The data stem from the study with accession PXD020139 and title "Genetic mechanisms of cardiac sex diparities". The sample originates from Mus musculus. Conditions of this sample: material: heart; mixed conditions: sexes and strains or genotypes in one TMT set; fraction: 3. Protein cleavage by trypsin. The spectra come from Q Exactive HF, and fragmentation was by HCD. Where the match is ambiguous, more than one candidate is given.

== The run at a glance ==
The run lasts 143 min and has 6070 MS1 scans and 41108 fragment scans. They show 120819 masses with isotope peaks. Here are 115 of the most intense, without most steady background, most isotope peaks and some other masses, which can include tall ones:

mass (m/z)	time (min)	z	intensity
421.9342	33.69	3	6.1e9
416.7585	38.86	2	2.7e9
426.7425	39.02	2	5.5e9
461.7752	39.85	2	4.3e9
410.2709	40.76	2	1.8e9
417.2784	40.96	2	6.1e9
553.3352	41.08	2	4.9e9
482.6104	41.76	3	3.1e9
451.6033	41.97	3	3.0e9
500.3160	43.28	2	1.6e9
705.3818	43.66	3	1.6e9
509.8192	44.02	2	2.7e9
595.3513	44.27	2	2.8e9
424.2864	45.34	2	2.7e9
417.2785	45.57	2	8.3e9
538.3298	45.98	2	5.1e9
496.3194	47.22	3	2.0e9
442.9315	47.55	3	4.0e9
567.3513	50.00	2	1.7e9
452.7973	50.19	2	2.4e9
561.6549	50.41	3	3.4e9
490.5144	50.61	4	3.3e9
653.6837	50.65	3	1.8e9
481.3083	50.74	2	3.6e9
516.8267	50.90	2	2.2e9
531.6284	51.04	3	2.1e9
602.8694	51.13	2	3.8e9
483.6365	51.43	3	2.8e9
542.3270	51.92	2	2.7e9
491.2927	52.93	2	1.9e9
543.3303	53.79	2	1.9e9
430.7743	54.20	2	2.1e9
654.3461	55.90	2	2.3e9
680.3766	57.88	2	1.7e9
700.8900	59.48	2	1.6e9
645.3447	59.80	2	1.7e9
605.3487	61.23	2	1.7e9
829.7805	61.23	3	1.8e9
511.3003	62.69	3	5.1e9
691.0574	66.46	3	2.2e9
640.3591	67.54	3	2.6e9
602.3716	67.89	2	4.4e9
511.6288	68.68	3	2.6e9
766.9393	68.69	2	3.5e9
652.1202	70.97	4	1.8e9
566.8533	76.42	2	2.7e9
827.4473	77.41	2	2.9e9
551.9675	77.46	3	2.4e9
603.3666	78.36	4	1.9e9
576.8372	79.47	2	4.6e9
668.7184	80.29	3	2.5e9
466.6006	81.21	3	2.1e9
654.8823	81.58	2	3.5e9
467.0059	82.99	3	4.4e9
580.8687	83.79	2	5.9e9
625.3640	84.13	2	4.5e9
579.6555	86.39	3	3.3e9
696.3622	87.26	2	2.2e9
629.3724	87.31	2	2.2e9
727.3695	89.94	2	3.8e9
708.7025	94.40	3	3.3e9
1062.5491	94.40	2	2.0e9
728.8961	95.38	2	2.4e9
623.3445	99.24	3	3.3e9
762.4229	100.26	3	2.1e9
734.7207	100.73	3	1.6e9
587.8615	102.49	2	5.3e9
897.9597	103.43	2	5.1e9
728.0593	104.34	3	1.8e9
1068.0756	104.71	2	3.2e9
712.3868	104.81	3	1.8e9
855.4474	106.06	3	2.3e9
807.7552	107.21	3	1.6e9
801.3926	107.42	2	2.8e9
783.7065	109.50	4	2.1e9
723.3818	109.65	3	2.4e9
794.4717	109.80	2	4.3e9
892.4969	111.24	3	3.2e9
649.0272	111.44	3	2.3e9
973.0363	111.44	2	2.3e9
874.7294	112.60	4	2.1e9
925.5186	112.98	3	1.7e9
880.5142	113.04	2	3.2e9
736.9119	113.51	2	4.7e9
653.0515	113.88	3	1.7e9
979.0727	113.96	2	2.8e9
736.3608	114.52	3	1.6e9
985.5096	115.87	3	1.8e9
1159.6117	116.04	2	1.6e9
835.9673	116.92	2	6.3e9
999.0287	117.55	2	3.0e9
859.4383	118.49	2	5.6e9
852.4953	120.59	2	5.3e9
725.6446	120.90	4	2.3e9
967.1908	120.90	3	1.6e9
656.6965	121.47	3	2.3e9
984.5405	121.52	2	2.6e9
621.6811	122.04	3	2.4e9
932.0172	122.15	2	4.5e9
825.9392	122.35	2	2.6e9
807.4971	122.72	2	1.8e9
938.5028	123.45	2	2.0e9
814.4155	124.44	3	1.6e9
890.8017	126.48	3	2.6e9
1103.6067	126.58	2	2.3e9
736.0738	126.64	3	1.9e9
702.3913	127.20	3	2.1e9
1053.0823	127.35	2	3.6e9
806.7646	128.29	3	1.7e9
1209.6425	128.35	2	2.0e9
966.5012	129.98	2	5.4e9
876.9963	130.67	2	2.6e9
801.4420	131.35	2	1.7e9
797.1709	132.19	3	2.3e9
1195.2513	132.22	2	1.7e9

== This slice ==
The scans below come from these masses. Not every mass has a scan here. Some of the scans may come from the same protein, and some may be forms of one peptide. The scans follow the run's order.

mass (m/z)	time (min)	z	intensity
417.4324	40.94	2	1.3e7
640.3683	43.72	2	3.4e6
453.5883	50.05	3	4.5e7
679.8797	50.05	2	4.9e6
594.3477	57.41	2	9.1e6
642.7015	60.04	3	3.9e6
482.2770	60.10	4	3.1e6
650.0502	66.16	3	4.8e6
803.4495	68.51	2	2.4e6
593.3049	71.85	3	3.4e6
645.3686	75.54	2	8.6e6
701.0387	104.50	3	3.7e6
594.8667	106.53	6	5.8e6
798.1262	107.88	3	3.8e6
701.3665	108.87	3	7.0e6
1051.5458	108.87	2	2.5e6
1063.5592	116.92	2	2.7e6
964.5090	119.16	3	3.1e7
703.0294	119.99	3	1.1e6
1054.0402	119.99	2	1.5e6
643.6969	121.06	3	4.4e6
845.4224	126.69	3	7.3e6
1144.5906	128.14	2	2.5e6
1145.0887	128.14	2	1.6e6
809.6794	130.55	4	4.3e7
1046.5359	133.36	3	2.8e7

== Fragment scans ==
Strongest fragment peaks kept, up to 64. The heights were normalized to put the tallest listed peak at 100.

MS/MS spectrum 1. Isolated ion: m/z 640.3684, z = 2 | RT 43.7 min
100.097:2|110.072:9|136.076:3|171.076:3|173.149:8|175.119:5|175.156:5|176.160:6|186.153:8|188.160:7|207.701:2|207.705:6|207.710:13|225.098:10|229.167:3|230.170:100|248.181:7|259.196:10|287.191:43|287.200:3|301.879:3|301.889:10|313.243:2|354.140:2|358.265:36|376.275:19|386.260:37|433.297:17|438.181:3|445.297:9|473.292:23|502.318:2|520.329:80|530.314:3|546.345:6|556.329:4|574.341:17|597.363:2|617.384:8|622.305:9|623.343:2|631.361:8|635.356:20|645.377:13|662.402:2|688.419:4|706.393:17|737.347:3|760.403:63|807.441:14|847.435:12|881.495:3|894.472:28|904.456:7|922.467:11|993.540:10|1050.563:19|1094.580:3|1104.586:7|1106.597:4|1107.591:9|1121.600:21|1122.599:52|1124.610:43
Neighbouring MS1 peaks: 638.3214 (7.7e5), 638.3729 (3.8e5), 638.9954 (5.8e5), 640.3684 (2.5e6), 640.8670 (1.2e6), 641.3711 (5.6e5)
Fragment assignments: y1 +K[TMT6plex] at 376.275; y2 +G at 433.297; y3 +S at 520.329; y4 +D at 635.356; y5 +A at 706.393; y6 +T at 807.441; y7 +S at 894.472; y8 +V at 993.540; b1 +[TMT6plex]-G at 287.191; b2 +V at 386.260; b3 +S at 473.292; b4 +T at 574.341; b5 +A at 645.377; b6 +D at 760.403; b7 +S at 847.435; b8 +G at 904.456; y3-H2O at 502.318; b4-H2O at 556.329; a1 at 259.196; a2 at 358.265; a3 at 445.297; a4 at 546.345; a5 at 617.384; prec-H2O²⁺ at 631.361; cleaved tag at 230.170
Ranked matches:
1. [TMT6plex]-GVSTADSGK[TMT6plex], confident, 99%
From: Myomesin-1 (Myom1, Q62234)

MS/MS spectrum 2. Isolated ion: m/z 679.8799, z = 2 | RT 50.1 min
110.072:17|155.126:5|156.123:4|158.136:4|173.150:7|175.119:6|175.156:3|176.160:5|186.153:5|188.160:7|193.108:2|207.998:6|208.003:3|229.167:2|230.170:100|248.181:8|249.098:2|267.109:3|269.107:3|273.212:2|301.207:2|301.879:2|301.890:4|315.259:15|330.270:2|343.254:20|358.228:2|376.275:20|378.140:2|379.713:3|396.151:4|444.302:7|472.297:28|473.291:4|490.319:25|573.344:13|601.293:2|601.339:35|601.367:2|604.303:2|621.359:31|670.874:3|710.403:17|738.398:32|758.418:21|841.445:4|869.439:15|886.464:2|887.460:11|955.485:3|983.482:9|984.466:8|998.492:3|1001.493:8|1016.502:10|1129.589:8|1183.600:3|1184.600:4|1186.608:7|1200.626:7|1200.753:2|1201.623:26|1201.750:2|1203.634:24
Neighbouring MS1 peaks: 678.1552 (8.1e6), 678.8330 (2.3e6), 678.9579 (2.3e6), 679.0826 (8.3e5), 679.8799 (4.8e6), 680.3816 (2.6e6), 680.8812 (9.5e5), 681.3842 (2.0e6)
Fragment assignments: y1 +K[TMT6plex] at 376.275; y2 +N at 490.319; y3 +M at 621.359; y4 +H at 758.418; y4²⁺ at 379.713; y5 +E at 887.460; y6 +E at 1016.502; b1 +[TMT6plex]-L at 343.254; b2 +E at 472.297; b3 +E at 601.339; b4 +H at 738.398; b5 +M at 869.439; b6 +N at 983.482; y2-NH3 at 473.291; y6-H2O at 998.492; a1 at 315.259; a2 at 444.302; a3 at 573.344; a4 at 710.403; a5 at 841.445; a6 at 955.485; prec-H2O²⁺ at 670.874; int. EH-H2O at 249.098; int. EH at 267.109; int. HM at 269.107; int. EEH-H2O at 378.140; int. EEH at 396.151; imm(H) at 110.072; cleaved tag at 230.170
Ranked matches:
1. [TMT6plex]-LEEHMNK[TMT6plex], confident, 99%
From: Dystrophin (Dmd, P11531)

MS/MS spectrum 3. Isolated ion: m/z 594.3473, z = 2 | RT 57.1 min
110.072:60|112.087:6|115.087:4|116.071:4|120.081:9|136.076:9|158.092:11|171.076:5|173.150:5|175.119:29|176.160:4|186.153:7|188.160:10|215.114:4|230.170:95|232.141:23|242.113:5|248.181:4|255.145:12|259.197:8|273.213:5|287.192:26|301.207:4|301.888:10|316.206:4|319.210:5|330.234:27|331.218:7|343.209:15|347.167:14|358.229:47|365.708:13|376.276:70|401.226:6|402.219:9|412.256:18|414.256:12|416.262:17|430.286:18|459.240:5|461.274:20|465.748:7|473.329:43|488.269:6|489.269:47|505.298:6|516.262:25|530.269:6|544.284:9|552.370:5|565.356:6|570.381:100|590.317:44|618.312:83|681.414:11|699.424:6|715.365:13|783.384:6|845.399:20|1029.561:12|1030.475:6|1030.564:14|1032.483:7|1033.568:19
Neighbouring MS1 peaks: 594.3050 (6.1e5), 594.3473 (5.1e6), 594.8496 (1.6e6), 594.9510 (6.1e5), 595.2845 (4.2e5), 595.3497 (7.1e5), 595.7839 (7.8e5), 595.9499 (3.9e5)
Fragment assignments: y1 +K[TMT6plex] at 376.276; y2 +P at 473.329; y3 +P at 570.381; y4 +E at 699.424; b1 +[TMT6plex]-G at 287.192; b2 +A at 358.229; b3 +M at 489.269; b4 +E at 618.312; b5 +P at 715.365; y3-H2O at 552.370; y4-H2O at 681.414; a1 at 259.197; a2 at 330.234; a3 at 461.274; a4 at 590.317; cleaved tag at 230.170
Ranked matches:
1. [TMT6plex]-GAMEPPK[TMT6plex], confident, 99%
From: Myomesin-1 (Myom1, Q62234)

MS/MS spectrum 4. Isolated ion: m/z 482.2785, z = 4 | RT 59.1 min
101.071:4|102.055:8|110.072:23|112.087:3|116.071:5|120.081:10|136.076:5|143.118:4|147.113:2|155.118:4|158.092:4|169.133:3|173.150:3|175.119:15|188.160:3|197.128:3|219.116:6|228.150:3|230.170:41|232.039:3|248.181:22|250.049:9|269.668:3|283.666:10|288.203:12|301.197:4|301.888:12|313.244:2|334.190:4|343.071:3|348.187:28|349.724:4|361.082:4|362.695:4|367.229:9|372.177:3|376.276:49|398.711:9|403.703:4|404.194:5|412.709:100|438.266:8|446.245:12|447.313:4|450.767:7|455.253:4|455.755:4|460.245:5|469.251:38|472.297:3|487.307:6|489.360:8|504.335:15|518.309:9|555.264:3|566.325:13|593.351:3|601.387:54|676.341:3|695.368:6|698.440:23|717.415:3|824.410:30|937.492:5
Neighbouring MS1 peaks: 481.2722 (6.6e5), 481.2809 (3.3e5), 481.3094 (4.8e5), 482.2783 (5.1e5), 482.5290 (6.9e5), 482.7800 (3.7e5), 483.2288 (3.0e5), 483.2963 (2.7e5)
Fragment assignments: y1 +K[TMT6plex] at 376.276; y2 +Q at 504.335; y3 +P at 601.387; y3²⁺ at 301.197; y4 +P at 698.440; y4²⁺ at 349.724; b1 +[TMT6plex]-H at 367.229; b2 +A at 438.266; b3 +Q at 566.325; b3²⁺ at 283.666; b4 +E at 695.368; b4²⁺ at 348.187; b5 +E at 824.410; b5²⁺ at 412.709; b6 +L at 937.492; b6²⁺ at 469.251; y2-NH3 at 487.307; b5-H2O²⁺ at 403.703; b5-NH3²⁺ at 404.194; b6-H2O²⁺ at 460.245; int. EEL at 372.177; imm(Q) at 101.071; imm(E) at 102.055; imm(H) at 110.072; cleaved tag at 230.170
Ranked matches:
1. [TMT6plex]-HAQEELPPPPPQK[TMT6plex], confident, 99%
From: Dystrophin (Dmd, P11531)

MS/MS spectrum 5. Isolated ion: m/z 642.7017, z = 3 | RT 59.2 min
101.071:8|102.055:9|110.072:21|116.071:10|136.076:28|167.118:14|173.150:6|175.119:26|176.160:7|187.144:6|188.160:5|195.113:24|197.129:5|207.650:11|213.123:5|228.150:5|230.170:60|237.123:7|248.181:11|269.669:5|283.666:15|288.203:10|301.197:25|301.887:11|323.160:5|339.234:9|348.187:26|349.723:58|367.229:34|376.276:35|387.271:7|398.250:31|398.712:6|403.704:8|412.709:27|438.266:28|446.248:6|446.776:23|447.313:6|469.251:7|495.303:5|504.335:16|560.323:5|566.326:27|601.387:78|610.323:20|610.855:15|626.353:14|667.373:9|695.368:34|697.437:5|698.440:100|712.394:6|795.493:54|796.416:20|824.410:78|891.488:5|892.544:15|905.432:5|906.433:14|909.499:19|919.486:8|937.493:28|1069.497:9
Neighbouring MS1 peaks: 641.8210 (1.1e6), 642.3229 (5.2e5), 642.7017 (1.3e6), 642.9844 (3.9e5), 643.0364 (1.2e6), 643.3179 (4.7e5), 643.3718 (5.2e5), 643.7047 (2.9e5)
The same neutral mass as scan 4, in a different charge state and at about the same time. Recurring here: that scan's b6, b6²⁺, y1, y2, y3, y3²⁺, y4 and y4²⁺.
Fragment assignments: y1 +K[TMT6plex] at 376.276; y2 +Q at 504.335; y3 +P at 601.387; y3²⁺ at 301.197; y4 +P at 698.440; y4²⁺ at 349.723; y5 +P at 795.493; y5²⁺ at 398.250; y6 +P at 892.544; y6²⁺ at 446.776; y7²⁺ +P at 495.303; b1 +[TMT6plex]-H at 367.229; b2 +A at 438.266; b3 +Q at 566.326; b3²⁺ at 283.666; b4 +E at 695.368; b4²⁺ at 348.187; b5 +E at 824.410; b5²⁺ at 412.709; b6 +L at 937.493; b6²⁺ at 469.251; b5-H2O²⁺ at 403.704; b6-H2O at 919.486; a1 at 339.234; a4 at 667.373; a5 at 796.416; a6 at 909.499; int. PP-CO at 167.118; int. PP at 195.113; imm(Q) at 101.071; imm(E) at 102.055; imm(H) at 110.072; cleaved tag at 230.170
Ranked matches:
1. [TMT6plex]-HAQEELPPPPPQK[TMT6plex], confident, 99%
From: Dystrophin (Dmd, P11531)

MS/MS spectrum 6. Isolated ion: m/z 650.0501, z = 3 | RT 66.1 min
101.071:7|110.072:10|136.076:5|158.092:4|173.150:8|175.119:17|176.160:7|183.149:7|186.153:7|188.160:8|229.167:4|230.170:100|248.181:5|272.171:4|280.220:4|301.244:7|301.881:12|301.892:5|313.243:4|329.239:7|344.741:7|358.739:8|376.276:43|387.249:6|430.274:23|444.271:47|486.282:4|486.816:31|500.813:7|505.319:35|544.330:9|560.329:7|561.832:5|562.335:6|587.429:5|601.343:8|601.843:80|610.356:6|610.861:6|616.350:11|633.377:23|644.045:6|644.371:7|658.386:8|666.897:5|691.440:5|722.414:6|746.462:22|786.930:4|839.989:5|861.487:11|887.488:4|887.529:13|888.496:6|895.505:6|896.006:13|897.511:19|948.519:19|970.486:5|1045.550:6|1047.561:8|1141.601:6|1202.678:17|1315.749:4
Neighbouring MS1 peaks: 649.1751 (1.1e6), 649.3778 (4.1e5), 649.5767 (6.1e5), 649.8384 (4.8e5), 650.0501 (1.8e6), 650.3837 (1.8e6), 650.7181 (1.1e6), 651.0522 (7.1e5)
Fragment assignments: y1 +K[TMT6plex] at 376.276; y2 +E at 505.319; y3 +Q at 633.377; y4 +L at 746.462; y5 +D at 861.487; y6 +S at 948.519; b1 +[TMT6plex]-K[TMT6plex] at 587.429; b2²⁺ +E at 358.739; b3²⁺ +G at 387.249; b4 +N at 887.529; b4²⁺ at 444.271; b5²⁺ +I at 500.813; b6²⁺ +S at 544.330; b7 +D at 1202.678; b7²⁺ at 601.843; b8²⁺ +L at 658.386; b9²⁺ +Q at 722.414; b10²⁺ +E at 786.930; y3-NH3 at 616.350; prec-H2O³⁺ at 644.045; prec-NH3³⁺ at 644.371; imm(Q) at 101.071; cleaved tag at 230.170
Ranked matches:
1. [TMT6plex]-K[TMT6plex]EGNISDLQEK[TMT6plex], confident, 99%
From: Dystrophin (Dmd, P11531)

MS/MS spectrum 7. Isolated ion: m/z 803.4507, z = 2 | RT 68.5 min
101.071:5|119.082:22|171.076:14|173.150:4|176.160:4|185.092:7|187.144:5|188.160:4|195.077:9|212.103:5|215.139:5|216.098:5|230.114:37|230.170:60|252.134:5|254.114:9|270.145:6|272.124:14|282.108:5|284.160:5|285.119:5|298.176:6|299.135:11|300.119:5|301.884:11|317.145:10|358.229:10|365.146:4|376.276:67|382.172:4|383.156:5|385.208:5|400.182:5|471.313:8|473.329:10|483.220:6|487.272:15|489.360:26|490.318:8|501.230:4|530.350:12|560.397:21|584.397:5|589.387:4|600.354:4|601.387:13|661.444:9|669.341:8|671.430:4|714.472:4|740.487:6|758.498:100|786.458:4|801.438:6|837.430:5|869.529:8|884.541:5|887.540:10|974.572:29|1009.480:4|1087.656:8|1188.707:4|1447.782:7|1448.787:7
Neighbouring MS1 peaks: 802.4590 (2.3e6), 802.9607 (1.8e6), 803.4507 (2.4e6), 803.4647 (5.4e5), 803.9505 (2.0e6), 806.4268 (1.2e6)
Fragment assignments: y1 +K[TMT6plex] at 376.276; y2 +I at 489.360; y3 +A at 560.397; y4 +T at 661.444; y5 +P at 758.498; y6 +E at 887.540; y7 +S at 974.572; y8 +L at 1087.656; y9 +T at 1188.707; b2 +TQ at 230.114; b3 +S at 317.145; y5-H2O at 740.487; y6-H2O at 869.529; b2-H2O at 212.103; b3-H2O at 299.135; b3-NH3 at 300.119; b4-H2O at 400.182; b5-H2O at 501.230; int. TL-CO at 187.144; int. TL at 215.139; int. QS at 216.098; int. PTA-H2O at 252.134; int. PTA at 270.145; imm(Q) at 101.071; cleaved tag at 230.170
Ranked matches:
1. TQSTTLSEPTAIK[TMT6plex], confident, 99%
From: Dystrophin (Dmd, P11531)

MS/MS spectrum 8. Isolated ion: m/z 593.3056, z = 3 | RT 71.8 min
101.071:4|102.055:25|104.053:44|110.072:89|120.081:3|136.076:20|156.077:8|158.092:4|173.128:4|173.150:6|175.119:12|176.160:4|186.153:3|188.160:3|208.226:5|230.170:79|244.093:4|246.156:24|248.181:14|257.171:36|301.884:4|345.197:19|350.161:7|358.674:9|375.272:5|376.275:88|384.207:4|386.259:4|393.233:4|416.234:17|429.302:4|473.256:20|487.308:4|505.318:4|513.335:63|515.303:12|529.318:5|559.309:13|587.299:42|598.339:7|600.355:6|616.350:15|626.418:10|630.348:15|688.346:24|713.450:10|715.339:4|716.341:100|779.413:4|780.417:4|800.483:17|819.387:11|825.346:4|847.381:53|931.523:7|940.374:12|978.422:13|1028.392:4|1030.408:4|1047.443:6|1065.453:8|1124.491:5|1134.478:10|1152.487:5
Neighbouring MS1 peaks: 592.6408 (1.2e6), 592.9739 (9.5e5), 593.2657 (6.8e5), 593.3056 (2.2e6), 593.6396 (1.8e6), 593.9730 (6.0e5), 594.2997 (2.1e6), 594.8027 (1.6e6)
Fragment assignments: y1 +K[TMT6plex] at 376.275; y2 +H at 513.335; y2²⁺ at 257.171; y3 +L at 626.418; y4 +S at 713.450; y5 +S at 800.483; y6 +M at 931.523; b1 +[TMT6plex]-D at 345.197; b2 +Q at 473.256; b3 +N at 587.299; b4 +E at 716.341; b5 +M at 847.381; b6 +M at 978.422; b7 +S at 1065.453; b8 +S at 1152.487; b7-H2O at 1047.443; b8-H2O at 1134.478; a3 at 559.309; a4 at 688.346; a5 at 819.387; a8 at 1124.491; int. NE at 244.093; imm(Q) at 101.071; imm(E) at 102.055; imm(M) at 104.053; imm(H) at 110.072; cleaved tag at 230.170
Ranked matches:
1. [TMT6plex]-DQNEMMSSLHK[TMT6plex], confident, 99%
From: Dystrophin (Dmd, P11531)

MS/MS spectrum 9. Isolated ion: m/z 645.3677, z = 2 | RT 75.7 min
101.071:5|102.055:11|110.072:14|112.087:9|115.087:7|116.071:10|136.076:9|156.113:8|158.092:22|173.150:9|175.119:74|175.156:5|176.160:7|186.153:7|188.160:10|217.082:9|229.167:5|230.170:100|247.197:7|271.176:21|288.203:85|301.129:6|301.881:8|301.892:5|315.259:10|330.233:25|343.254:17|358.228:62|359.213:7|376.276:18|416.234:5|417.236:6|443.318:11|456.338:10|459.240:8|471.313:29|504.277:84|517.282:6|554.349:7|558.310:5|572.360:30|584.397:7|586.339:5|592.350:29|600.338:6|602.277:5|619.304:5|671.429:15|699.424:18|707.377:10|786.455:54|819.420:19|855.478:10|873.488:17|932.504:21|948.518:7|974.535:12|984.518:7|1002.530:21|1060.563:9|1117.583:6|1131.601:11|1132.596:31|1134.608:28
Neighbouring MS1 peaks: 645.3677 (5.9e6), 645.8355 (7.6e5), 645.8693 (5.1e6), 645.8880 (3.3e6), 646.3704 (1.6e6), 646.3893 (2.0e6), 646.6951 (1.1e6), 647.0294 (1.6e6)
Fragment assignments: y1 +R at 175.119; y2 +L at 288.203; y4 +SE at 504.277; y5 +D at 619.304; y7 +TV at 819.420; y8 +I at 932.504; b1 +[TMT6plex]-Q at 358.228; b2 +I at 471.313; b3 +T at 572.360; b4 +V at 671.429; b5 +D at 786.455; b6 +S at 873.488; b7 +E at 1002.530; y1-NH3 at 158.092; y2-NH3 at 271.176; y5-NH3 at 602.277; b3-H2O at 554.349; b6-H2O at 855.478; b7-H2O at 984.518; a1 at 330.233; a2 at 443.318; a7 at 974.535; int. SE at 217.082; imm(Q) at 101.071; imm(E) at 102.055; imm(R-NH3) at 112.087; cleaved tag at 230.170
Ranked matches:
1. [TMT6plex]-QITVDSELR, confident, 99%
From: Dystrophin (Dmd, P11531)

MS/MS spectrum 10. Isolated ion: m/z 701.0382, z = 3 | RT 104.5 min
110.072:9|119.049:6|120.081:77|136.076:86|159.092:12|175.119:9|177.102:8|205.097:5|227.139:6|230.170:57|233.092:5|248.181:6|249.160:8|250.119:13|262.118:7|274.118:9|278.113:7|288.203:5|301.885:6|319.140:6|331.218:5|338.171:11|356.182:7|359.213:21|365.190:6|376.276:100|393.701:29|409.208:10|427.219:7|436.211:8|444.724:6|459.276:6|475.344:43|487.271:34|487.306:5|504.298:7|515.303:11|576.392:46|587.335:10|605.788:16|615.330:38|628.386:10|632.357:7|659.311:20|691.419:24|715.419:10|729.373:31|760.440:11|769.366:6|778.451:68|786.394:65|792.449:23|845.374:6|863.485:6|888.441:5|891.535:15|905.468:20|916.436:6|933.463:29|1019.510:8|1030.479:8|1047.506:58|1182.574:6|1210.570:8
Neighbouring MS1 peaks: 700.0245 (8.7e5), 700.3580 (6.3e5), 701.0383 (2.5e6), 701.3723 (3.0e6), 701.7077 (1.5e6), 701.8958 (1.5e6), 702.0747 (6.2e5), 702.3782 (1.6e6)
Fragment assignments: y1 +K[TMT6plex] at 376.276; y2 +V at 475.344; y3 +T at 576.392; y4 +D at 691.419; y5 +S at 778.451; y6 +L at 891.535; b1 +[TMT6plex]-E at 359.213; b2 +Q at 487.271; b3 +Q at 615.330; b4 +N at 729.373; b5 +G at 786.394; b6 +F at 933.463; b7 +N at 1047.506; b8 +Y at 1210.570; y5-H2O at 760.440; b5-NH3 at 769.366; b6-NH3 at 916.436; b7-NH3 at 1030.479; a1 at 331.218; a2 at 459.276; a3 at 587.335; a6 at 905.468; a7 at 1019.510; a8 at 1182.574; int. GF-CO at 177.102; int. GF at 205.097; int. NY-CO at 250.119; int. FN at 262.118; int. NY at 278.113; int. NGF at 319.140; imm(F) at 120.081; imm(Y) at 136.076; cleaved tag at 230.170
Ranked matches:
1. [TMT6plex]-EQQNGFNYLSDTVK[TMT6plex], confident, 99%
From: Dystrophin (Dmd, P11531)

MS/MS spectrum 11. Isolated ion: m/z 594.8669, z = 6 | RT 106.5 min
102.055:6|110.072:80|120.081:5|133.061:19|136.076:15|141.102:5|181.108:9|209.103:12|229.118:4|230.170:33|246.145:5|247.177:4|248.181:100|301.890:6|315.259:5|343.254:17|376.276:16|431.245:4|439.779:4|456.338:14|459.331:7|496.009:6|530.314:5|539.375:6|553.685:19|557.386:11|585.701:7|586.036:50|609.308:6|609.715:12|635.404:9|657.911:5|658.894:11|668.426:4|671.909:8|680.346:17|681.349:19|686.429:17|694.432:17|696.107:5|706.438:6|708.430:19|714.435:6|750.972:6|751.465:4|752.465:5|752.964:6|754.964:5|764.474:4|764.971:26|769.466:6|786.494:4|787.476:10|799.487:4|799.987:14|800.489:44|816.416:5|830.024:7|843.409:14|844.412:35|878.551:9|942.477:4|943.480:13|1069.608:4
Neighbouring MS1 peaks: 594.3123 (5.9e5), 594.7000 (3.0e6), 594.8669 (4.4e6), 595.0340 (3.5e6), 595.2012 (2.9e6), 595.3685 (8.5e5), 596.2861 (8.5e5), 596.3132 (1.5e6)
Fragment assignments: y1 +K[TMT6plex] at 376.276; y4²⁺ +ALK[TMT6plex] at 459.331; y11²⁺ at 799.487; b12²⁺ at 878.551; y8-H2O²⁺ at 657.911; y9-H2O²⁺ at 706.438; y10-H2O²⁺ at 754.964; imm(E) at 102.055; imm(H) at 110.072; cleaved tag at 230.170; y11²⁺ isotope at 799.987; y11²⁺ 2nd isotope at 800.489
Ranked matches:
1. [TMT6plex]-VK[TMT6plex]LLTETVNSVIAHAPPSAQEALK[TMT6plex]K[TMT6plex] as its M+3 isotope, possible, 45%
From: Dystrophin (Dmd, P11531), if the peptide is right

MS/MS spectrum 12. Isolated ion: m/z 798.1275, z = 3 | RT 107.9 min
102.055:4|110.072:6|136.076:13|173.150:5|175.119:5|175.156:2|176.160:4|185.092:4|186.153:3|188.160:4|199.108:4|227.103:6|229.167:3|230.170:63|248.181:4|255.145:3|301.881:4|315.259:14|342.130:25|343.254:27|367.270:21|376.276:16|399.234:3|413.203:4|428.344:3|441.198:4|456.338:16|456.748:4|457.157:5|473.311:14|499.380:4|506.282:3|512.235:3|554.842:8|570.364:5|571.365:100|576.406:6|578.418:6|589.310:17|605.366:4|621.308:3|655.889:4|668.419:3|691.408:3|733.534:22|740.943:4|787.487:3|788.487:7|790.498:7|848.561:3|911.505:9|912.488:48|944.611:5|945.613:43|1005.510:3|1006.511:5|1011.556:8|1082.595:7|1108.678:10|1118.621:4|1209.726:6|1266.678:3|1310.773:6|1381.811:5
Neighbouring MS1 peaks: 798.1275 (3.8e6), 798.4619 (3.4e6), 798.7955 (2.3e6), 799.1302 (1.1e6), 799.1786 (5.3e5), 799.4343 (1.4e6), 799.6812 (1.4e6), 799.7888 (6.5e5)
Fragment assignments: y1 +K[TMT6plex] at 376.276; y2 +K[TMT6plex] at 733.534; y2²⁺ at 367.270; y3 +D at 848.561; y4 +P at 945.613; y4²⁺ at 473.311; y5 +Y at 1108.678; y5²⁺ at 554.842; y6 +T at 1209.726; y6²⁺ at 605.366; y7 +T at 1310.773; y7²⁺ at 655.889; y8 +A at 1381.811; y8²⁺ at 691.408; y9²⁺ +V at 740.943; y12²⁺ +PED at 911.505; b1 +[TMT6plex]-L at 343.254; b2 +L at 456.338; b3 +D at 571.365; b4 +P at 668.419; b6 +ED at 912.488; b7 +V at 1011.556; b8 +A at 1082.595; b10-H2O at 1266.678; a1 at 315.259; a2 at 428.344; int. PE-CO at 199.108; int. PE at 227.103; int. DPE at 342.130; int. PEDV at 441.198; int. DPED at 457.157; int. PEDVA at 512.235; imm(E) at 102.055; imm(Y) at 136.076; cleaved tag at 230.170
Ranked matches:
1. [TMT6plex]-LLDPEDVATTYPDK[TMT6plex]K[TMT6plex], confident, 99%
From: Dystrophin (Dmd, P11531)

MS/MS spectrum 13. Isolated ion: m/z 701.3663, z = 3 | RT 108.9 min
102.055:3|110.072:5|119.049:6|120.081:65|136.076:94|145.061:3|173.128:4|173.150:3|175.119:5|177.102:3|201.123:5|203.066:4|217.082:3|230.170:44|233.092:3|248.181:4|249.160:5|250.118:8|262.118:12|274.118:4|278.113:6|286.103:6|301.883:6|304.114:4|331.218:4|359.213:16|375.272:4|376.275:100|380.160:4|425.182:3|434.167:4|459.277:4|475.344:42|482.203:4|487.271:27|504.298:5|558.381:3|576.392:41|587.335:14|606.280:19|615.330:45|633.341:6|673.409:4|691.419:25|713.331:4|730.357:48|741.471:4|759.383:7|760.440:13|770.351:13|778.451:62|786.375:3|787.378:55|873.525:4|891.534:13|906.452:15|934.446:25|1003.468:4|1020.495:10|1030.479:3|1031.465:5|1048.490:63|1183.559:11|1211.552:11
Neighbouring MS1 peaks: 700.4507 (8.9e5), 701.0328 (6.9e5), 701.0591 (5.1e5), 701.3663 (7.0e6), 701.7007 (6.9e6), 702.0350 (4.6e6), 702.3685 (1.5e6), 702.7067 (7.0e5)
Relative to scan 10, the neutral mass is about 0.98 Da heavier. Shared peaks include scan 10's b2, b3, y1, y2, y3, y4, y5 and y6. Moved by the same mass: that scan's b4 to 730.357, b5 to 787.378, b6 to 934.446, b7 to 1048.490, b8 to 1211.552.
Fragment assignments: y1 +K[TMT6plex] at 376.275; y2 +V at 475.344; y3 +T at 576.392; y4 +D at 691.419; y5 +S at 778.451; y6 +L at 891.534; b1 +[TMT6plex]-E at 359.213; b2 +Q at 487.271; b3 +Q at 615.330; b4 +N[Deamidated] at 730.357; b5 +G at 787.378; b6 +F at 934.446; b7 +N at 1048.490; b8 +Y at 1211.552; y3-H2O at 558.381; y4-H2O at 673.409; y5-H2O at 760.440; y6-H2O at 873.525; b4-NH3 at 713.331; b5-NH3 at 770.351; b7-H2O at 1030.479; b7-NH3 at 1031.465; a1 at 331.218; a2 at 459.277; a3 at 587.335; a5 at 759.383; a6 at 906.452; a7 at 1020.495; a8 at 1183.559; int. LS-CO at 173.128; int. LS at 201.123; int. SD at 203.066; int. DT at 217.082; int. NY-CO at 250.118; int. FN at 262.118; int. NY at 278.113; int. SDT-H2O at 286.103; int. SDT at 304.114; int. FNY at 425.182; int. N[Deamidated]GFN at 434.167; int. GFNY at 482.203; imm(E) at 102.055; imm(F) at 120.081; imm(Y) at 136.076; cleaved tag at 230.170
Ranked matches:
1. [TMT6plex]-EQQN[Deamidated]GFNYLSDTVK[TMT6plex], confident, 99%
From: Dystrophin (Dmd, P11531)

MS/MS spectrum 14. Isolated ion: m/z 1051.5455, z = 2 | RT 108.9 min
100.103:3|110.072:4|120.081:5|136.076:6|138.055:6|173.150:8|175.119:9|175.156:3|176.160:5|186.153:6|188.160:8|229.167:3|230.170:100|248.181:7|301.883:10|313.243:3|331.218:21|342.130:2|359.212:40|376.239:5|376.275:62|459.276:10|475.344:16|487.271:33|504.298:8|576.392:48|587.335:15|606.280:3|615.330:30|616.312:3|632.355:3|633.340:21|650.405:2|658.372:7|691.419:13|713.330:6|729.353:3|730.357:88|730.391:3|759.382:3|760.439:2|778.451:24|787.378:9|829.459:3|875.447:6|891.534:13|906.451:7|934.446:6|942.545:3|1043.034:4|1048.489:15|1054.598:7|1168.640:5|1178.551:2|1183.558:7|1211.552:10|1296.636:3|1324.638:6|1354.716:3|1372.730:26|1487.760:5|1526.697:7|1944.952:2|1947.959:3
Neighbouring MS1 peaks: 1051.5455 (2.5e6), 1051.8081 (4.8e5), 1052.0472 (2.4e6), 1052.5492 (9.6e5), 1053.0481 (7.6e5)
Same neutral mass as scan 13, at another charge and at about the same time. Shared peaks include scan 13's b7, b8, y1, y2, y3, y4, y5 and y6.
Fragment assignments: y1 +K[TMT6plex] at 376.275; y2 +V at 475.344; y3 +T at 576.392; y4 +D at 691.419; y5 +S at 778.451; y6 +L at 891.534; y7 +Y at 1054.598; y8 +N at 1168.640; y10 +GF at 1372.730; y11 +N[Deamidated] at 1487.760; b1 +[TMT6plex]-E at 359.212; b2 +Q at 487.271; b3 +Q at 615.330; b4 +N[Deamidated] at 730.357; b5 +G at 787.378; b6 +F at 934.446; b7 +N at 1048.489; b8 +Y at 1211.552; b9 +L at 1324.638; b11 +SD at 1526.697; y5-H2O at 760.439; y10-H2O at 1354.716; b4-NH3 at 713.330; a1 at 331.218; a2 at 459.276; a3 at 587.335; a5 at 759.382; a6 at 906.451; a8 at 1183.558; a9 at 1296.636; prec-NH3²⁺ at 1043.034; imm(F) at 120.081; imm(Y) at 136.076; cleaved tag at 230.170
Ranked matches:
1. [TMT6plex]-EQQN[Deamidated]GFNYLSDTVK[TMT6plex], confident, 99%
From: Dystrophin (Dmd, P11531)

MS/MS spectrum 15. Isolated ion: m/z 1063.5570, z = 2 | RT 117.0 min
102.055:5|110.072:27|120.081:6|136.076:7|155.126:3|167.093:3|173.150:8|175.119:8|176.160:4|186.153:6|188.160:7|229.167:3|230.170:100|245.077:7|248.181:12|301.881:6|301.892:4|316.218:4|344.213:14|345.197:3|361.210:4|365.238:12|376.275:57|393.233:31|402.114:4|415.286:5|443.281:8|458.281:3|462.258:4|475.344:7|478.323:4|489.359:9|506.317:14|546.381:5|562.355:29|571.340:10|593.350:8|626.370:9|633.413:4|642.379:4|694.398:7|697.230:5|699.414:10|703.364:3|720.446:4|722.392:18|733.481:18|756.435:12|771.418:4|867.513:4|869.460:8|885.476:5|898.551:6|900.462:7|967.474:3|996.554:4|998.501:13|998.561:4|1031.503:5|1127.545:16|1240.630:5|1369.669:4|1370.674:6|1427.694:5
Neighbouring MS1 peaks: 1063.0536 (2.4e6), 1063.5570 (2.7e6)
Fragment assignments: y1 +K[TMT6plex] at 376.275; y2 +W at 562.355; y3 +H at 699.414; y4 +G at 756.435; y5 +E at 885.476; y6 +I at 998.561; b1 +[TMT6plex]-Y at 393.233; b2 +L at 506.317; b3 +S at 593.350; b4 +E at 722.392; b5 +F at 869.460; b6 +E at 998.501; b7 +E at 1127.545; b8 +I at 1240.630; b9 +E at 1369.669; a1 at 365.238; a2 at 478.323; a4 at 694.398; imm(E) at 102.055; imm(H) at 110.072; imm(F) at 120.081; imm(Y) at 136.076; cleaved tag at 230.170; b9 isotope at 1370.674
Ranked matches:
1. [TMT6plex]-YLSEFEEIEGHWK[TMT6plex] as its M+1 isotope, confident, 99%
From: Dystrophin (Dmd, P11531)

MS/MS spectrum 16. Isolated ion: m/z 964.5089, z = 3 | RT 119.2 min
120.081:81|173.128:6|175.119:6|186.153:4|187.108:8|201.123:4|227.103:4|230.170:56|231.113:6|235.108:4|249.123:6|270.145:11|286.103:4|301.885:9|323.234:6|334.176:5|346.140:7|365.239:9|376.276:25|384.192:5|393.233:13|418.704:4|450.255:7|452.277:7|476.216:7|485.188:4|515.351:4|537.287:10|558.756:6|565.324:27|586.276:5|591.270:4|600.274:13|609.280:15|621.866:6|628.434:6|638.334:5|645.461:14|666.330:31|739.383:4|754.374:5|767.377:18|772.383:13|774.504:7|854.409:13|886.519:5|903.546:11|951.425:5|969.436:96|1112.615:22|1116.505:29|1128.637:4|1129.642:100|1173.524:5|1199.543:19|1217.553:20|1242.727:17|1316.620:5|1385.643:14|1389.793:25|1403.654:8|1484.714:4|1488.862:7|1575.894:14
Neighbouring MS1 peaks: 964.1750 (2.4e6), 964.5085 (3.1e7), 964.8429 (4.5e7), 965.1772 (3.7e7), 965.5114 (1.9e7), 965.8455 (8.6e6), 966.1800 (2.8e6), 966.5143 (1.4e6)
Fragment assignments: y1 +K[TMT6plex] at 376.276; y3 +LR at 645.461; y3²⁺ at 323.234; y4 +E at 774.504; y5 +E at 903.546; y5²⁺ at 452.277; y7 +PE at 1129.642; y7²⁺ at 565.324; y8 +I at 1242.727; y8²⁺ at 621.866; y9 +F at 1389.793; y10 +V at 1488.862; y11 +S at 1575.894; b1 +[TMT6plex]-Y at 393.233; b2 +G at 450.255; b3 +S at 537.287; b4 +E at 666.330; b5 +T at 767.377; b6 +S at 854.409; b7 +D at 969.436; b8 +F at 1116.505; b9 +T at 1217.553; b10 +V at 1316.620; b11 +S at 1403.654; y2-NH3 at 515.351; y3-NH3 at 628.434; y5-NH3 at 886.519; y7-NH3 at 1112.615; b7-H2O at 951.425; b9-H2O at 1199.543; b11-H2O at 1385.643; b12-H2O at 1484.714; a1 at 365.239; a4 at 638.334; a5 at 739.383; int. TV-CO at 173.128; int. VS at 187.108; int. TV at 201.123; int. PE at 227.103; int. FT-H2O at 231.113; int. FT at 249.123; int. SVF at 334.176; int. PEEE at 485.188; int. PEEELR at 754.374; imm(F) at 120.081; cleaved tag at 230.170
Ranked matches:
1. [TMT6plex]-YGSETSDFTVSVFIPEEELRK[TMT6plex], confident, 99%
From: Myomesin-1 (Myom1, Q62234)

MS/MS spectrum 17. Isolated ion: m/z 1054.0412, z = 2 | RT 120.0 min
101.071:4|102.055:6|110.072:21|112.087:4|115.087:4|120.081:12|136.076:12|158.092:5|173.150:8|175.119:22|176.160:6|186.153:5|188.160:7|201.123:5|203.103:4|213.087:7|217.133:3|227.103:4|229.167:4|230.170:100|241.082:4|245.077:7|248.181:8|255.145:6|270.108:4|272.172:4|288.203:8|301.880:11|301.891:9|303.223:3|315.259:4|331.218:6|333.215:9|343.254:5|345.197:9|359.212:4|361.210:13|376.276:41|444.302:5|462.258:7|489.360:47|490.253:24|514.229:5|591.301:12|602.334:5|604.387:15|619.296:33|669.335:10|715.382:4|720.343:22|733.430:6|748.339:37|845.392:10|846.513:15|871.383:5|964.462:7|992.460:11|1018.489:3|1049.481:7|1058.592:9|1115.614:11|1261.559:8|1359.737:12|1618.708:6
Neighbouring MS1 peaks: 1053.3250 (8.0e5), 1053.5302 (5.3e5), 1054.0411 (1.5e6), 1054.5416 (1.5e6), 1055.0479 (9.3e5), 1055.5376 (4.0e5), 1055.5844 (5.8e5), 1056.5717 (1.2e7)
Fragment assignments: y1 +K[TMT6plex] at 376.276; y2 +L at 489.360; y3 +D at 604.387; y4 +E at 733.430; y5 +L at 846.513; y7 +PD at 1058.592; y8 +G at 1115.614; y10 +PF at 1359.737; b1 +[TMT6plex]-M at 361.210; b2 +E at 490.253; b3 +E at 619.296; b4 +E at 748.339; b5 +P at 845.392; b6 +F at 992.460; b7 +G at 1049.481; b9 +PD at 1261.559; b12 +LED at 1618.708; a1 at 333.215; a2 at 462.258; a3 at 591.301; a4 at 720.343; a6 at 964.462; int. PD at 213.087; int. EP at 227.103; int. ED at 245.077; int. GPD at 270.108; int. PFGPD at 514.229; imm(E) at 102.055; imm(F) at 120.081; cleaved tag at 230.170
Ranked matches:
1. [TMT6plex]-MEEEPFGPDLEDLK[TMT6plex], confident, 99%
From: Dystrophin (Dmd, P11531)

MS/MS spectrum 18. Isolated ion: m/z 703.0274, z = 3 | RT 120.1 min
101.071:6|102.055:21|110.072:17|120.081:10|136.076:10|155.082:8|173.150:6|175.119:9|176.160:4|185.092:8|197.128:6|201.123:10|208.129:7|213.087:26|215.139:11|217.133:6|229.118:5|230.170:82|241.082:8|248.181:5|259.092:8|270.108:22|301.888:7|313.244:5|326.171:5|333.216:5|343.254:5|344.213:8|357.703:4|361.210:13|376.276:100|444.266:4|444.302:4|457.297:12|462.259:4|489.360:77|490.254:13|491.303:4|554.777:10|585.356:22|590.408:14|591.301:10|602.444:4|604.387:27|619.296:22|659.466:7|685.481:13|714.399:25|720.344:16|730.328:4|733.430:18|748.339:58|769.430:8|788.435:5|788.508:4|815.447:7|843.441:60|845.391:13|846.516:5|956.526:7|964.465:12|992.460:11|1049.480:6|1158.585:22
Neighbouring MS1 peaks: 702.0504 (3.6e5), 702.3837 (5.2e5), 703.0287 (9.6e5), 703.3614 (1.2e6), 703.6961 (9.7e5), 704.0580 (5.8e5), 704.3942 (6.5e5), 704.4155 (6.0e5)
Same neutral mass as scan 17, at another charge and at about the same time. Recurring here: that scan's b5, b6, b7, y1, y2, y3, y4 and y5.
Fragment assignments: y1 +K[TMT6plex] at 376.276; y2 +L at 489.360; y3 +D at 604.387; y4 +E at 733.430; y5 +L at 846.516; b1 +[TMT6plex]-M at 361.210; b2 +E at 490.254; b3 +E at 619.296; b4 +E at 748.339; b5 +P at 845.391; b6 +F at 992.460; b7 +G at 1049.480; b4-H2O at 730.328; a1 at 333.216; a2 at 462.259; a3 at 591.301; a4 at 720.344; a6 at 964.465; int. GP at 155.082; int. PD-CO at 185.092; int. DL-CO at 201.123; int. PD at 213.087; int. DL at 229.118; int. EE-H2O at 241.082; int. EE at 259.092; int. GPD at 270.108; int. PDL at 326.171; imm(E) at 102.055; imm(F) at 120.081; cleaved tag at 230.170
Ranked matches:
1. [TMT6plex]-MEEEPFGPDLEDLK[TMT6plex], confident, 99%
From: Dystrophin (Dmd, P11531)

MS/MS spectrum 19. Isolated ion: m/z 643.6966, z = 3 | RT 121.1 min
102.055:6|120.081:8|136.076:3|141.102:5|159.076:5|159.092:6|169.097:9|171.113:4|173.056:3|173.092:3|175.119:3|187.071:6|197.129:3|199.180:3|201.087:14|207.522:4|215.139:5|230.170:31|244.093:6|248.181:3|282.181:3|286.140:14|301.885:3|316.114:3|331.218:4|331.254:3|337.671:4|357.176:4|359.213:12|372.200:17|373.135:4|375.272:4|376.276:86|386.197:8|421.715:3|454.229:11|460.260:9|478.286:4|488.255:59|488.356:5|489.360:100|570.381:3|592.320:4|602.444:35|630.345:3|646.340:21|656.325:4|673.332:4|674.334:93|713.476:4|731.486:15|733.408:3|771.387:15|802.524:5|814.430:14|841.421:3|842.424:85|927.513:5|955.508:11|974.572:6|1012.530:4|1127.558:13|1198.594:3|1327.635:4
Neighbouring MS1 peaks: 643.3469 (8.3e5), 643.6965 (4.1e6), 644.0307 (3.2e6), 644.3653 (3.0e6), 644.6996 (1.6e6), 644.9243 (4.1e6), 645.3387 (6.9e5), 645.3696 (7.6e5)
Fragment assignments: y1 +K[TMT6plex] at 376.276; y2 +L at 489.360; y3 +I at 602.444; y4 +E at 731.486; y5 +A at 802.524; y7 +GD at 974.572; b1 +[TMT6plex]-E at 359.213; b2 +E at 488.255; b3 +W at 674.334; b4 +P at 771.387; b5 +A at 842.424; b6 +L at 955.508; b7 +G at 1012.530; b8 +D at 1127.558; b9 +A at 1198.594; b10 +E at 1327.635; y4-H2O at 713.476; b3-H2O at 656.325; a1 at 331.218; a2 at 460.260; a3 at 646.340; a5 at 814.430; a6 at 927.513; int. PA-CO at 141.102; int. DA-CO at 159.076; int. PA at 169.097; int. LG at 171.113; int. GD at 173.056; int. AE-CO at 173.092; int. DA at 187.071; int. AE at 201.087; int. GDA at 244.093; int. PAL at 282.181; int. LGD at 286.140; int. DAE at 316.114; int. ALGD at 357.176; int. GDAE at 373.135; int. PALGD at 454.229; imm(E) at 102.055; imm(W) at 159.092; cleaved tag at 230.170
Ranked matches:
1. [TMT6plex]-EEWPALGDAEILK[TMT6plex], confident, 99%
From: Dystrophin (Dmd, P11531)

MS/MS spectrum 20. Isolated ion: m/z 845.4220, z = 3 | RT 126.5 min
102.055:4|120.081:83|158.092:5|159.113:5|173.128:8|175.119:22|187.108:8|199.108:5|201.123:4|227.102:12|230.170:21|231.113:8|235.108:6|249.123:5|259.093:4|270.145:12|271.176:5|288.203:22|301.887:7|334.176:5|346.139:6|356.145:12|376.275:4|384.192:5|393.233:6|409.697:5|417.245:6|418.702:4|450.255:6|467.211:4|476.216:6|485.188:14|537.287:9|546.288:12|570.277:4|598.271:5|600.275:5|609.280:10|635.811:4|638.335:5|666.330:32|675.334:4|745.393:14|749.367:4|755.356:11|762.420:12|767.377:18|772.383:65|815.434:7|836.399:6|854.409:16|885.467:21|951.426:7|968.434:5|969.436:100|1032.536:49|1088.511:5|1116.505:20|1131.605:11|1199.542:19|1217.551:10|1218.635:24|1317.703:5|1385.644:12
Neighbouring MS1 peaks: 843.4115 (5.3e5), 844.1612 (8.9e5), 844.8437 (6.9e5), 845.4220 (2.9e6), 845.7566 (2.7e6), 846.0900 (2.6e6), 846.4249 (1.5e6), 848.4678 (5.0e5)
Compared with scan 16, this peptide measures about 357.26 Da lighter. The peaks in common include scan 16's b2, b3, b4, b5, b6, b7, b8 and b9. Shifted by that mass: scan 16's y3 to 288.203 (y2 here), y4 to 417.245 (y3 here), y5 to 546.288 (y4 here), y7 to 772.383 (y6 here), y8 to 885.467 (y7 here).
Fragment assignments: y1 +R at 175.119; y2 +L at 288.203; y3 +E at 417.245; y4 +E at 546.288; y5 +E at 675.334; y6 +P at 772.383; y7 +I at 885.467; y8 +F at 1032.536; y9 +V at 1131.605; y10 +S at 1218.635; y11 +V at 1317.703; b1 +[TMT6plex]-Y at 393.233; b2 +G at 450.255; b3 +S at 537.287; b4 +E at 666.330; b5 +T at 767.377; b6 +S at 854.409; b7 +D at 969.436; b8 +F at 1116.505; b9 +T at 1217.551; y1-NH3 at 158.092; y2-NH3 at 271.176; y6-NH3 at 755.356; b5-H2O at 749.367; b6-H2O at 836.399; b7-H2O at 951.426; b9-H2O at 1199.542; b11-H2O at 1385.644; a4 at 638.335; a8 at 1088.511; int. VS-CO at 159.113; int. TV-CO at 173.128; int. VS at 187.108; int. PE-CO at 199.108; int. TV at 201.123; int. PE at 227.102; int. FT-H2O at 231.113; int. FT at 249.123; int. EE at 259.093; int. SVF at 334.176; int. PEE at 356.145; int. PEEE at 485.188; int. PEEEL at 598.271; imm(E) at 102.055; imm(F) at 120.081; cleaved tag at 230.170
Ranked matches:
1. [TMT6plex]-YGSETSDFTVSVFIPEEELR, confident, 99%
From: Myomesin-1 (Myom1, Q62234)

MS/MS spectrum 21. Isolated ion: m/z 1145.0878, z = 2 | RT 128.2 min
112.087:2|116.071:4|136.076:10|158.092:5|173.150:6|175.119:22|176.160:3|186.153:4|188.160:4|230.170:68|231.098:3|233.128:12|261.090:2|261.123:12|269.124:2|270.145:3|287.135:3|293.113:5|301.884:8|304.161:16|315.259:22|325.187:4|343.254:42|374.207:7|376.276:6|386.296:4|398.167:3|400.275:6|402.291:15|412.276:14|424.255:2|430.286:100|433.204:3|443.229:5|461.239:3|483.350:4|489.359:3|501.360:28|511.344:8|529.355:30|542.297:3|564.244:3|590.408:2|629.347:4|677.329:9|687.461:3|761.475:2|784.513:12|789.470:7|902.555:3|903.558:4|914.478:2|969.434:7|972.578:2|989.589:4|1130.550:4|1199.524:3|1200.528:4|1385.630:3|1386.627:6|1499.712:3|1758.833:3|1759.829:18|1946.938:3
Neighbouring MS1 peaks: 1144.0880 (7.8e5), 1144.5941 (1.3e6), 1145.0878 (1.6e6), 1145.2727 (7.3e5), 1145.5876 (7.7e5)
Fragment assignments: y1 +R at 175.119; y2 +E at 304.161; y3 +E at 433.204; y4 +M at 564.244; y5 +I at 677.329; y7 +YE at 969.434; y9 +TE at 1199.524; y11 +SV at 1385.630; y14 +PYL at 1758.833; b1 +[TMT6plex]-L at 343.254; b2 +S at 430.286; b3 +V at 529.355; b5 +PY at 789.470; b6 +L at 902.555; b7 +S at 989.589; y1-NH3 at 158.092; y2-NH3 at 287.135; b2-H2O at 412.276; b3-H2O at 511.344; a1 at 315.259; a2 at 402.291; a3 at 501.360; a5 at 761.475; int. TE at 231.098; int. PY-CO at 233.128; int. ME at 261.090; int. PY at 261.123; int. EY at 293.113; int. PYL at 374.207; int. PYLS at 461.239; imm(R-NH3) at 112.087; imm(Y) at 136.076; cleaved tag at 230.170; b6 isotope at 903.558; y9 isotope at 1200.528; y11 isotope at 1386.627; y14 isotope at 1759.829
Ranked matches:
1. [TMT6plex]-LSVPYLSVTEYEIMEER as its M+2 isotope, probable, 90%
From: Dystrophin (Dmd, P11531)

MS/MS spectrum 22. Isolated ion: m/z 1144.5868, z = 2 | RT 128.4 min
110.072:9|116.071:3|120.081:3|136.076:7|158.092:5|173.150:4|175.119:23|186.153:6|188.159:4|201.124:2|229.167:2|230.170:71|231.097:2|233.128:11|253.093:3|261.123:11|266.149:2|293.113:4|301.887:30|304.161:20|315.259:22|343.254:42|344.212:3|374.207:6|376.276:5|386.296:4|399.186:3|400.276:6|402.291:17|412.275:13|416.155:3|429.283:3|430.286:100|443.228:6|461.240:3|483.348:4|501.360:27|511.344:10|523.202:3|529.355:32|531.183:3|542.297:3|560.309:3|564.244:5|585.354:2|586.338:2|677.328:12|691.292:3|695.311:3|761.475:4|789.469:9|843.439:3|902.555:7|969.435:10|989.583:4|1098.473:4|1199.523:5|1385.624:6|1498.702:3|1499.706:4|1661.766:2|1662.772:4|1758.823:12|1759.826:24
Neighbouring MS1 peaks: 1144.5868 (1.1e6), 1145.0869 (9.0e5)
Fragment assignments: y1 +R at 175.119; y2 +E at 304.161; y4 +ME at 564.244; y5 +I at 677.328; y7 +YE at 969.435; y8 +E at 1098.473; y9 +T at 1199.523; y11 +SV at 1385.624; y12 +L at 1498.702; y13 +Y at 1661.766; y14 +P at 1758.823; b1 +[TMT6plex]-L at 343.254; b2 +S at 430.286; b3 +V at 529.355; b5 +PY at 789.469; b6 +L at 902.555; b7 +S at 989.583; y1-NH3 at 158.092; b2-H2O at 412.275; b3-H2O at 511.344; a1 at 315.259; a2 at 402.291; a3 at 501.360; a5 at 761.475; int. LS at 201.124; int. TE at 231.097; int. PY-CO at 233.128; int. PY at 261.123; int. EY at 293.113; int. PYL at 374.207; int. PYLS at 461.240; int. TEYE at 523.202; int. PYLSV at 560.309; imm(Y) at 136.076; cleaved tag at 230.170; y12 isotope at 1499.706; y13 isotope at 1662.772; y14 isotope at 1759.826
Ranked matches:
1. [TMT6plex]-LSVPYLSVTEYEIMEER as its M+1 isotope, probable, 90%
From: Dystrophin (Dmd, P11531)

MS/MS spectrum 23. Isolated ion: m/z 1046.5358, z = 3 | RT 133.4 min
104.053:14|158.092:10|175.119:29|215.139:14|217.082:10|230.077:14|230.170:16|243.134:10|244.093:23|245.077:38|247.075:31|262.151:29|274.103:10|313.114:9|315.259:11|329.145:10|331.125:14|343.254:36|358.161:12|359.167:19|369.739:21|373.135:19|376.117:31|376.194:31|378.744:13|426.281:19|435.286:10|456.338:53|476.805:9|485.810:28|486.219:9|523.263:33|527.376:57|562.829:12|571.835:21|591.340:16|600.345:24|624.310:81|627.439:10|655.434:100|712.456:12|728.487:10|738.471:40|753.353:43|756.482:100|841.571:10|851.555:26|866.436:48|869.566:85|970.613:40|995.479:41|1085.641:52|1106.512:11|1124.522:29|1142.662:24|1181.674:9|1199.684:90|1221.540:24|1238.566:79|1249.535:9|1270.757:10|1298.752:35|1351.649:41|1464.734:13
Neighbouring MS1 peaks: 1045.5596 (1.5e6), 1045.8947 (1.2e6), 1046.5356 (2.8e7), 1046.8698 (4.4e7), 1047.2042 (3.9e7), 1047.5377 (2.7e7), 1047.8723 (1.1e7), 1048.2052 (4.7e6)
Fragment assignments: y1 +R at 175.119; y2 +S at 262.151; y3 +N at 376.194; y4 +F at 523.263; y5 +T at 624.310; y6 +E at 753.353; y7 +L at 866.436; y8 +E at 995.479; y9 +E at 1124.522; y10 +N at 1238.566; y11 +I at 1351.649; y12 +L at 1464.734; b1 +[TMT6plex]-L at 343.254; b2 +L at 456.338; b3 +A at 527.376; b4 +Q at 655.434; b5 +T at 756.482; b6 +L at 869.566; b7 +T at 970.613; b8 +D at 1085.641; b9 +G at 1142.662; b10 +G at 1199.684; b11 +V at 1298.752; y1-NH3 at 158.092; y3-NH3 at 359.167; y9-H2O at 1106.512; y10-NH3 at 1221.540; b5-H2O at 738.471; b6-H2O at 851.555; b10-H2O at 1181.674; a1 at 315.259; a4 at 627.439; a5 at 728.487; a6 at 841.571; a11 at 1270.757; int. TL at 215.139; int. TD at 217.082; int. DGG at 230.077; int. EL at 243.134; int. NE at 244.093; int. DE at 245.077; int. MD at 247.075; int. TDG at 274.103; int. DGGV at 329.145; int. TDGG at 331.125; int. DEL at 358.161; int. NEE at 373.135; int. MDE at 376.117; int. INEE at 486.219; imm(M) at 104.053; cleaved tag at 230.170
Ranked matches:
1. [TMT6plex]-LLAQTLTDGGVMDELINEELETFNSR, confident, 99%
From: Dystrophin (Dmd, P11531)

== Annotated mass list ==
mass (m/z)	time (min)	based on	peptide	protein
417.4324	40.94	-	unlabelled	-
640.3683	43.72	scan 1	[TMT6plex]-GVSTADSGK[TMT6plex]	Myom1
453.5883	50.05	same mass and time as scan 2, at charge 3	[TMT6plex]-LEEHMNK[TMT6plex]	Dmd
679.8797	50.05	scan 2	[TMT6plex]-LEEHMNK[TMT6plex]	Dmd
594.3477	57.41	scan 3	[TMT6plex]-GAMEPPK[TMT6plex]	Myom1
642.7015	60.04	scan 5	[TMT6plex]-HAQEELPPPPPQK[TMT6plex]	Dmd
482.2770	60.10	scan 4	[TMT6plex]-HAQEELPPPPPQK[TMT6plex]	Dmd
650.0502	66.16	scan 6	[TMT6plex]-K[TMT6plex]EGNISDLQEK[TMT6plex]	Dmd
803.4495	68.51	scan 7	TQSTTLSEPTAIK[TMT6plex]	Dmd
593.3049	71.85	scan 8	[TMT6plex]-DQNEMMSSLHK[TMT6plex]	Dmd
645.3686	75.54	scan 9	[TMT6plex]-QITVDSELR	Dmd
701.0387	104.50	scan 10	[TMT6plex]-EQQNGFNYLSDTVK[TMT6plex]	Dmd
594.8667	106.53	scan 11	[TMT6plex]-VK[TMT6plex]LLTETVNSVIAHAPPSAQEALK[TMT6plex]K[TMT6plex] as its M+3 isotope (only a guess)	Dmd, if the peptide is right
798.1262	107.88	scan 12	[TMT6plex]-LLDPEDVATTYPDK[TMT6plex]K[TMT6plex]	Dmd
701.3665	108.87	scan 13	[TMT6plex]-EQQN[Deamidated]GFNYLSDTVK[TMT6plex]	Dmd
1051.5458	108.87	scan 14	[TMT6plex]-EQQN[Deamidated]GFNYLSDTVK[TMT6plex]	Dmd
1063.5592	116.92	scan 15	[TMT6plex]-YLSEFEEIEGHWK[TMT6plex] as its M+1 isotope	Dmd
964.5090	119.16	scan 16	[TMT6plex]-YGSETSDFTVSVFIPEEELRK[TMT6plex]	Myom1
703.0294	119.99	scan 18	[TMT6plex]-MEEEPFGPDLEDLK[TMT6plex]	Dmd
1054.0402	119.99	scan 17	[TMT6plex]-MEEEPFGPDLEDLK[TMT6plex]	Dmd
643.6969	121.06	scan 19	[TMT6plex]-EEWPALGDAEILK[TMT6plex]	Dmd
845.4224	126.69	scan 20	[TMT6plex]-YGSETSDFTVSVFIPEEELR	Myom1
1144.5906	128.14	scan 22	[TMT6plex]-LSVPYLSVTEYEIMEER as its M+1 isotope	Dmd
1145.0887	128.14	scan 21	[TMT6plex]-LSVPYLSVTEYEIMEER as its M+2 isotope	Dmd
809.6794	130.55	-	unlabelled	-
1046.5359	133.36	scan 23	[TMT6plex]-LLAQTLTDGGVMDELINEELETFNSR	Dmd

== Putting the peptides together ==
- Scans 1, 3, 16 and 20: 4 peptides of Myomesin-1 (Myom1, Q62234). These scans cover residues 1617-1625 and 1634-1661 of its 1667 residues.
- Scans 2, 4, 5, 6, 7, 8, 9, 10, 12, 13, 14, 15, 17, 18, 19, 21, 22 and 23: 13 peptides of Dystrophin (Dmd, P11531). These scans cover residues 212-226, 476-489, 594-604, 700-712, 715-723, 754-764, 857-869, 964-980, 993-1006, 1020-1032, 1045-1051, 1075-1087 and 1327-1352 of its 3678 residues. Scan 11 may belong here too.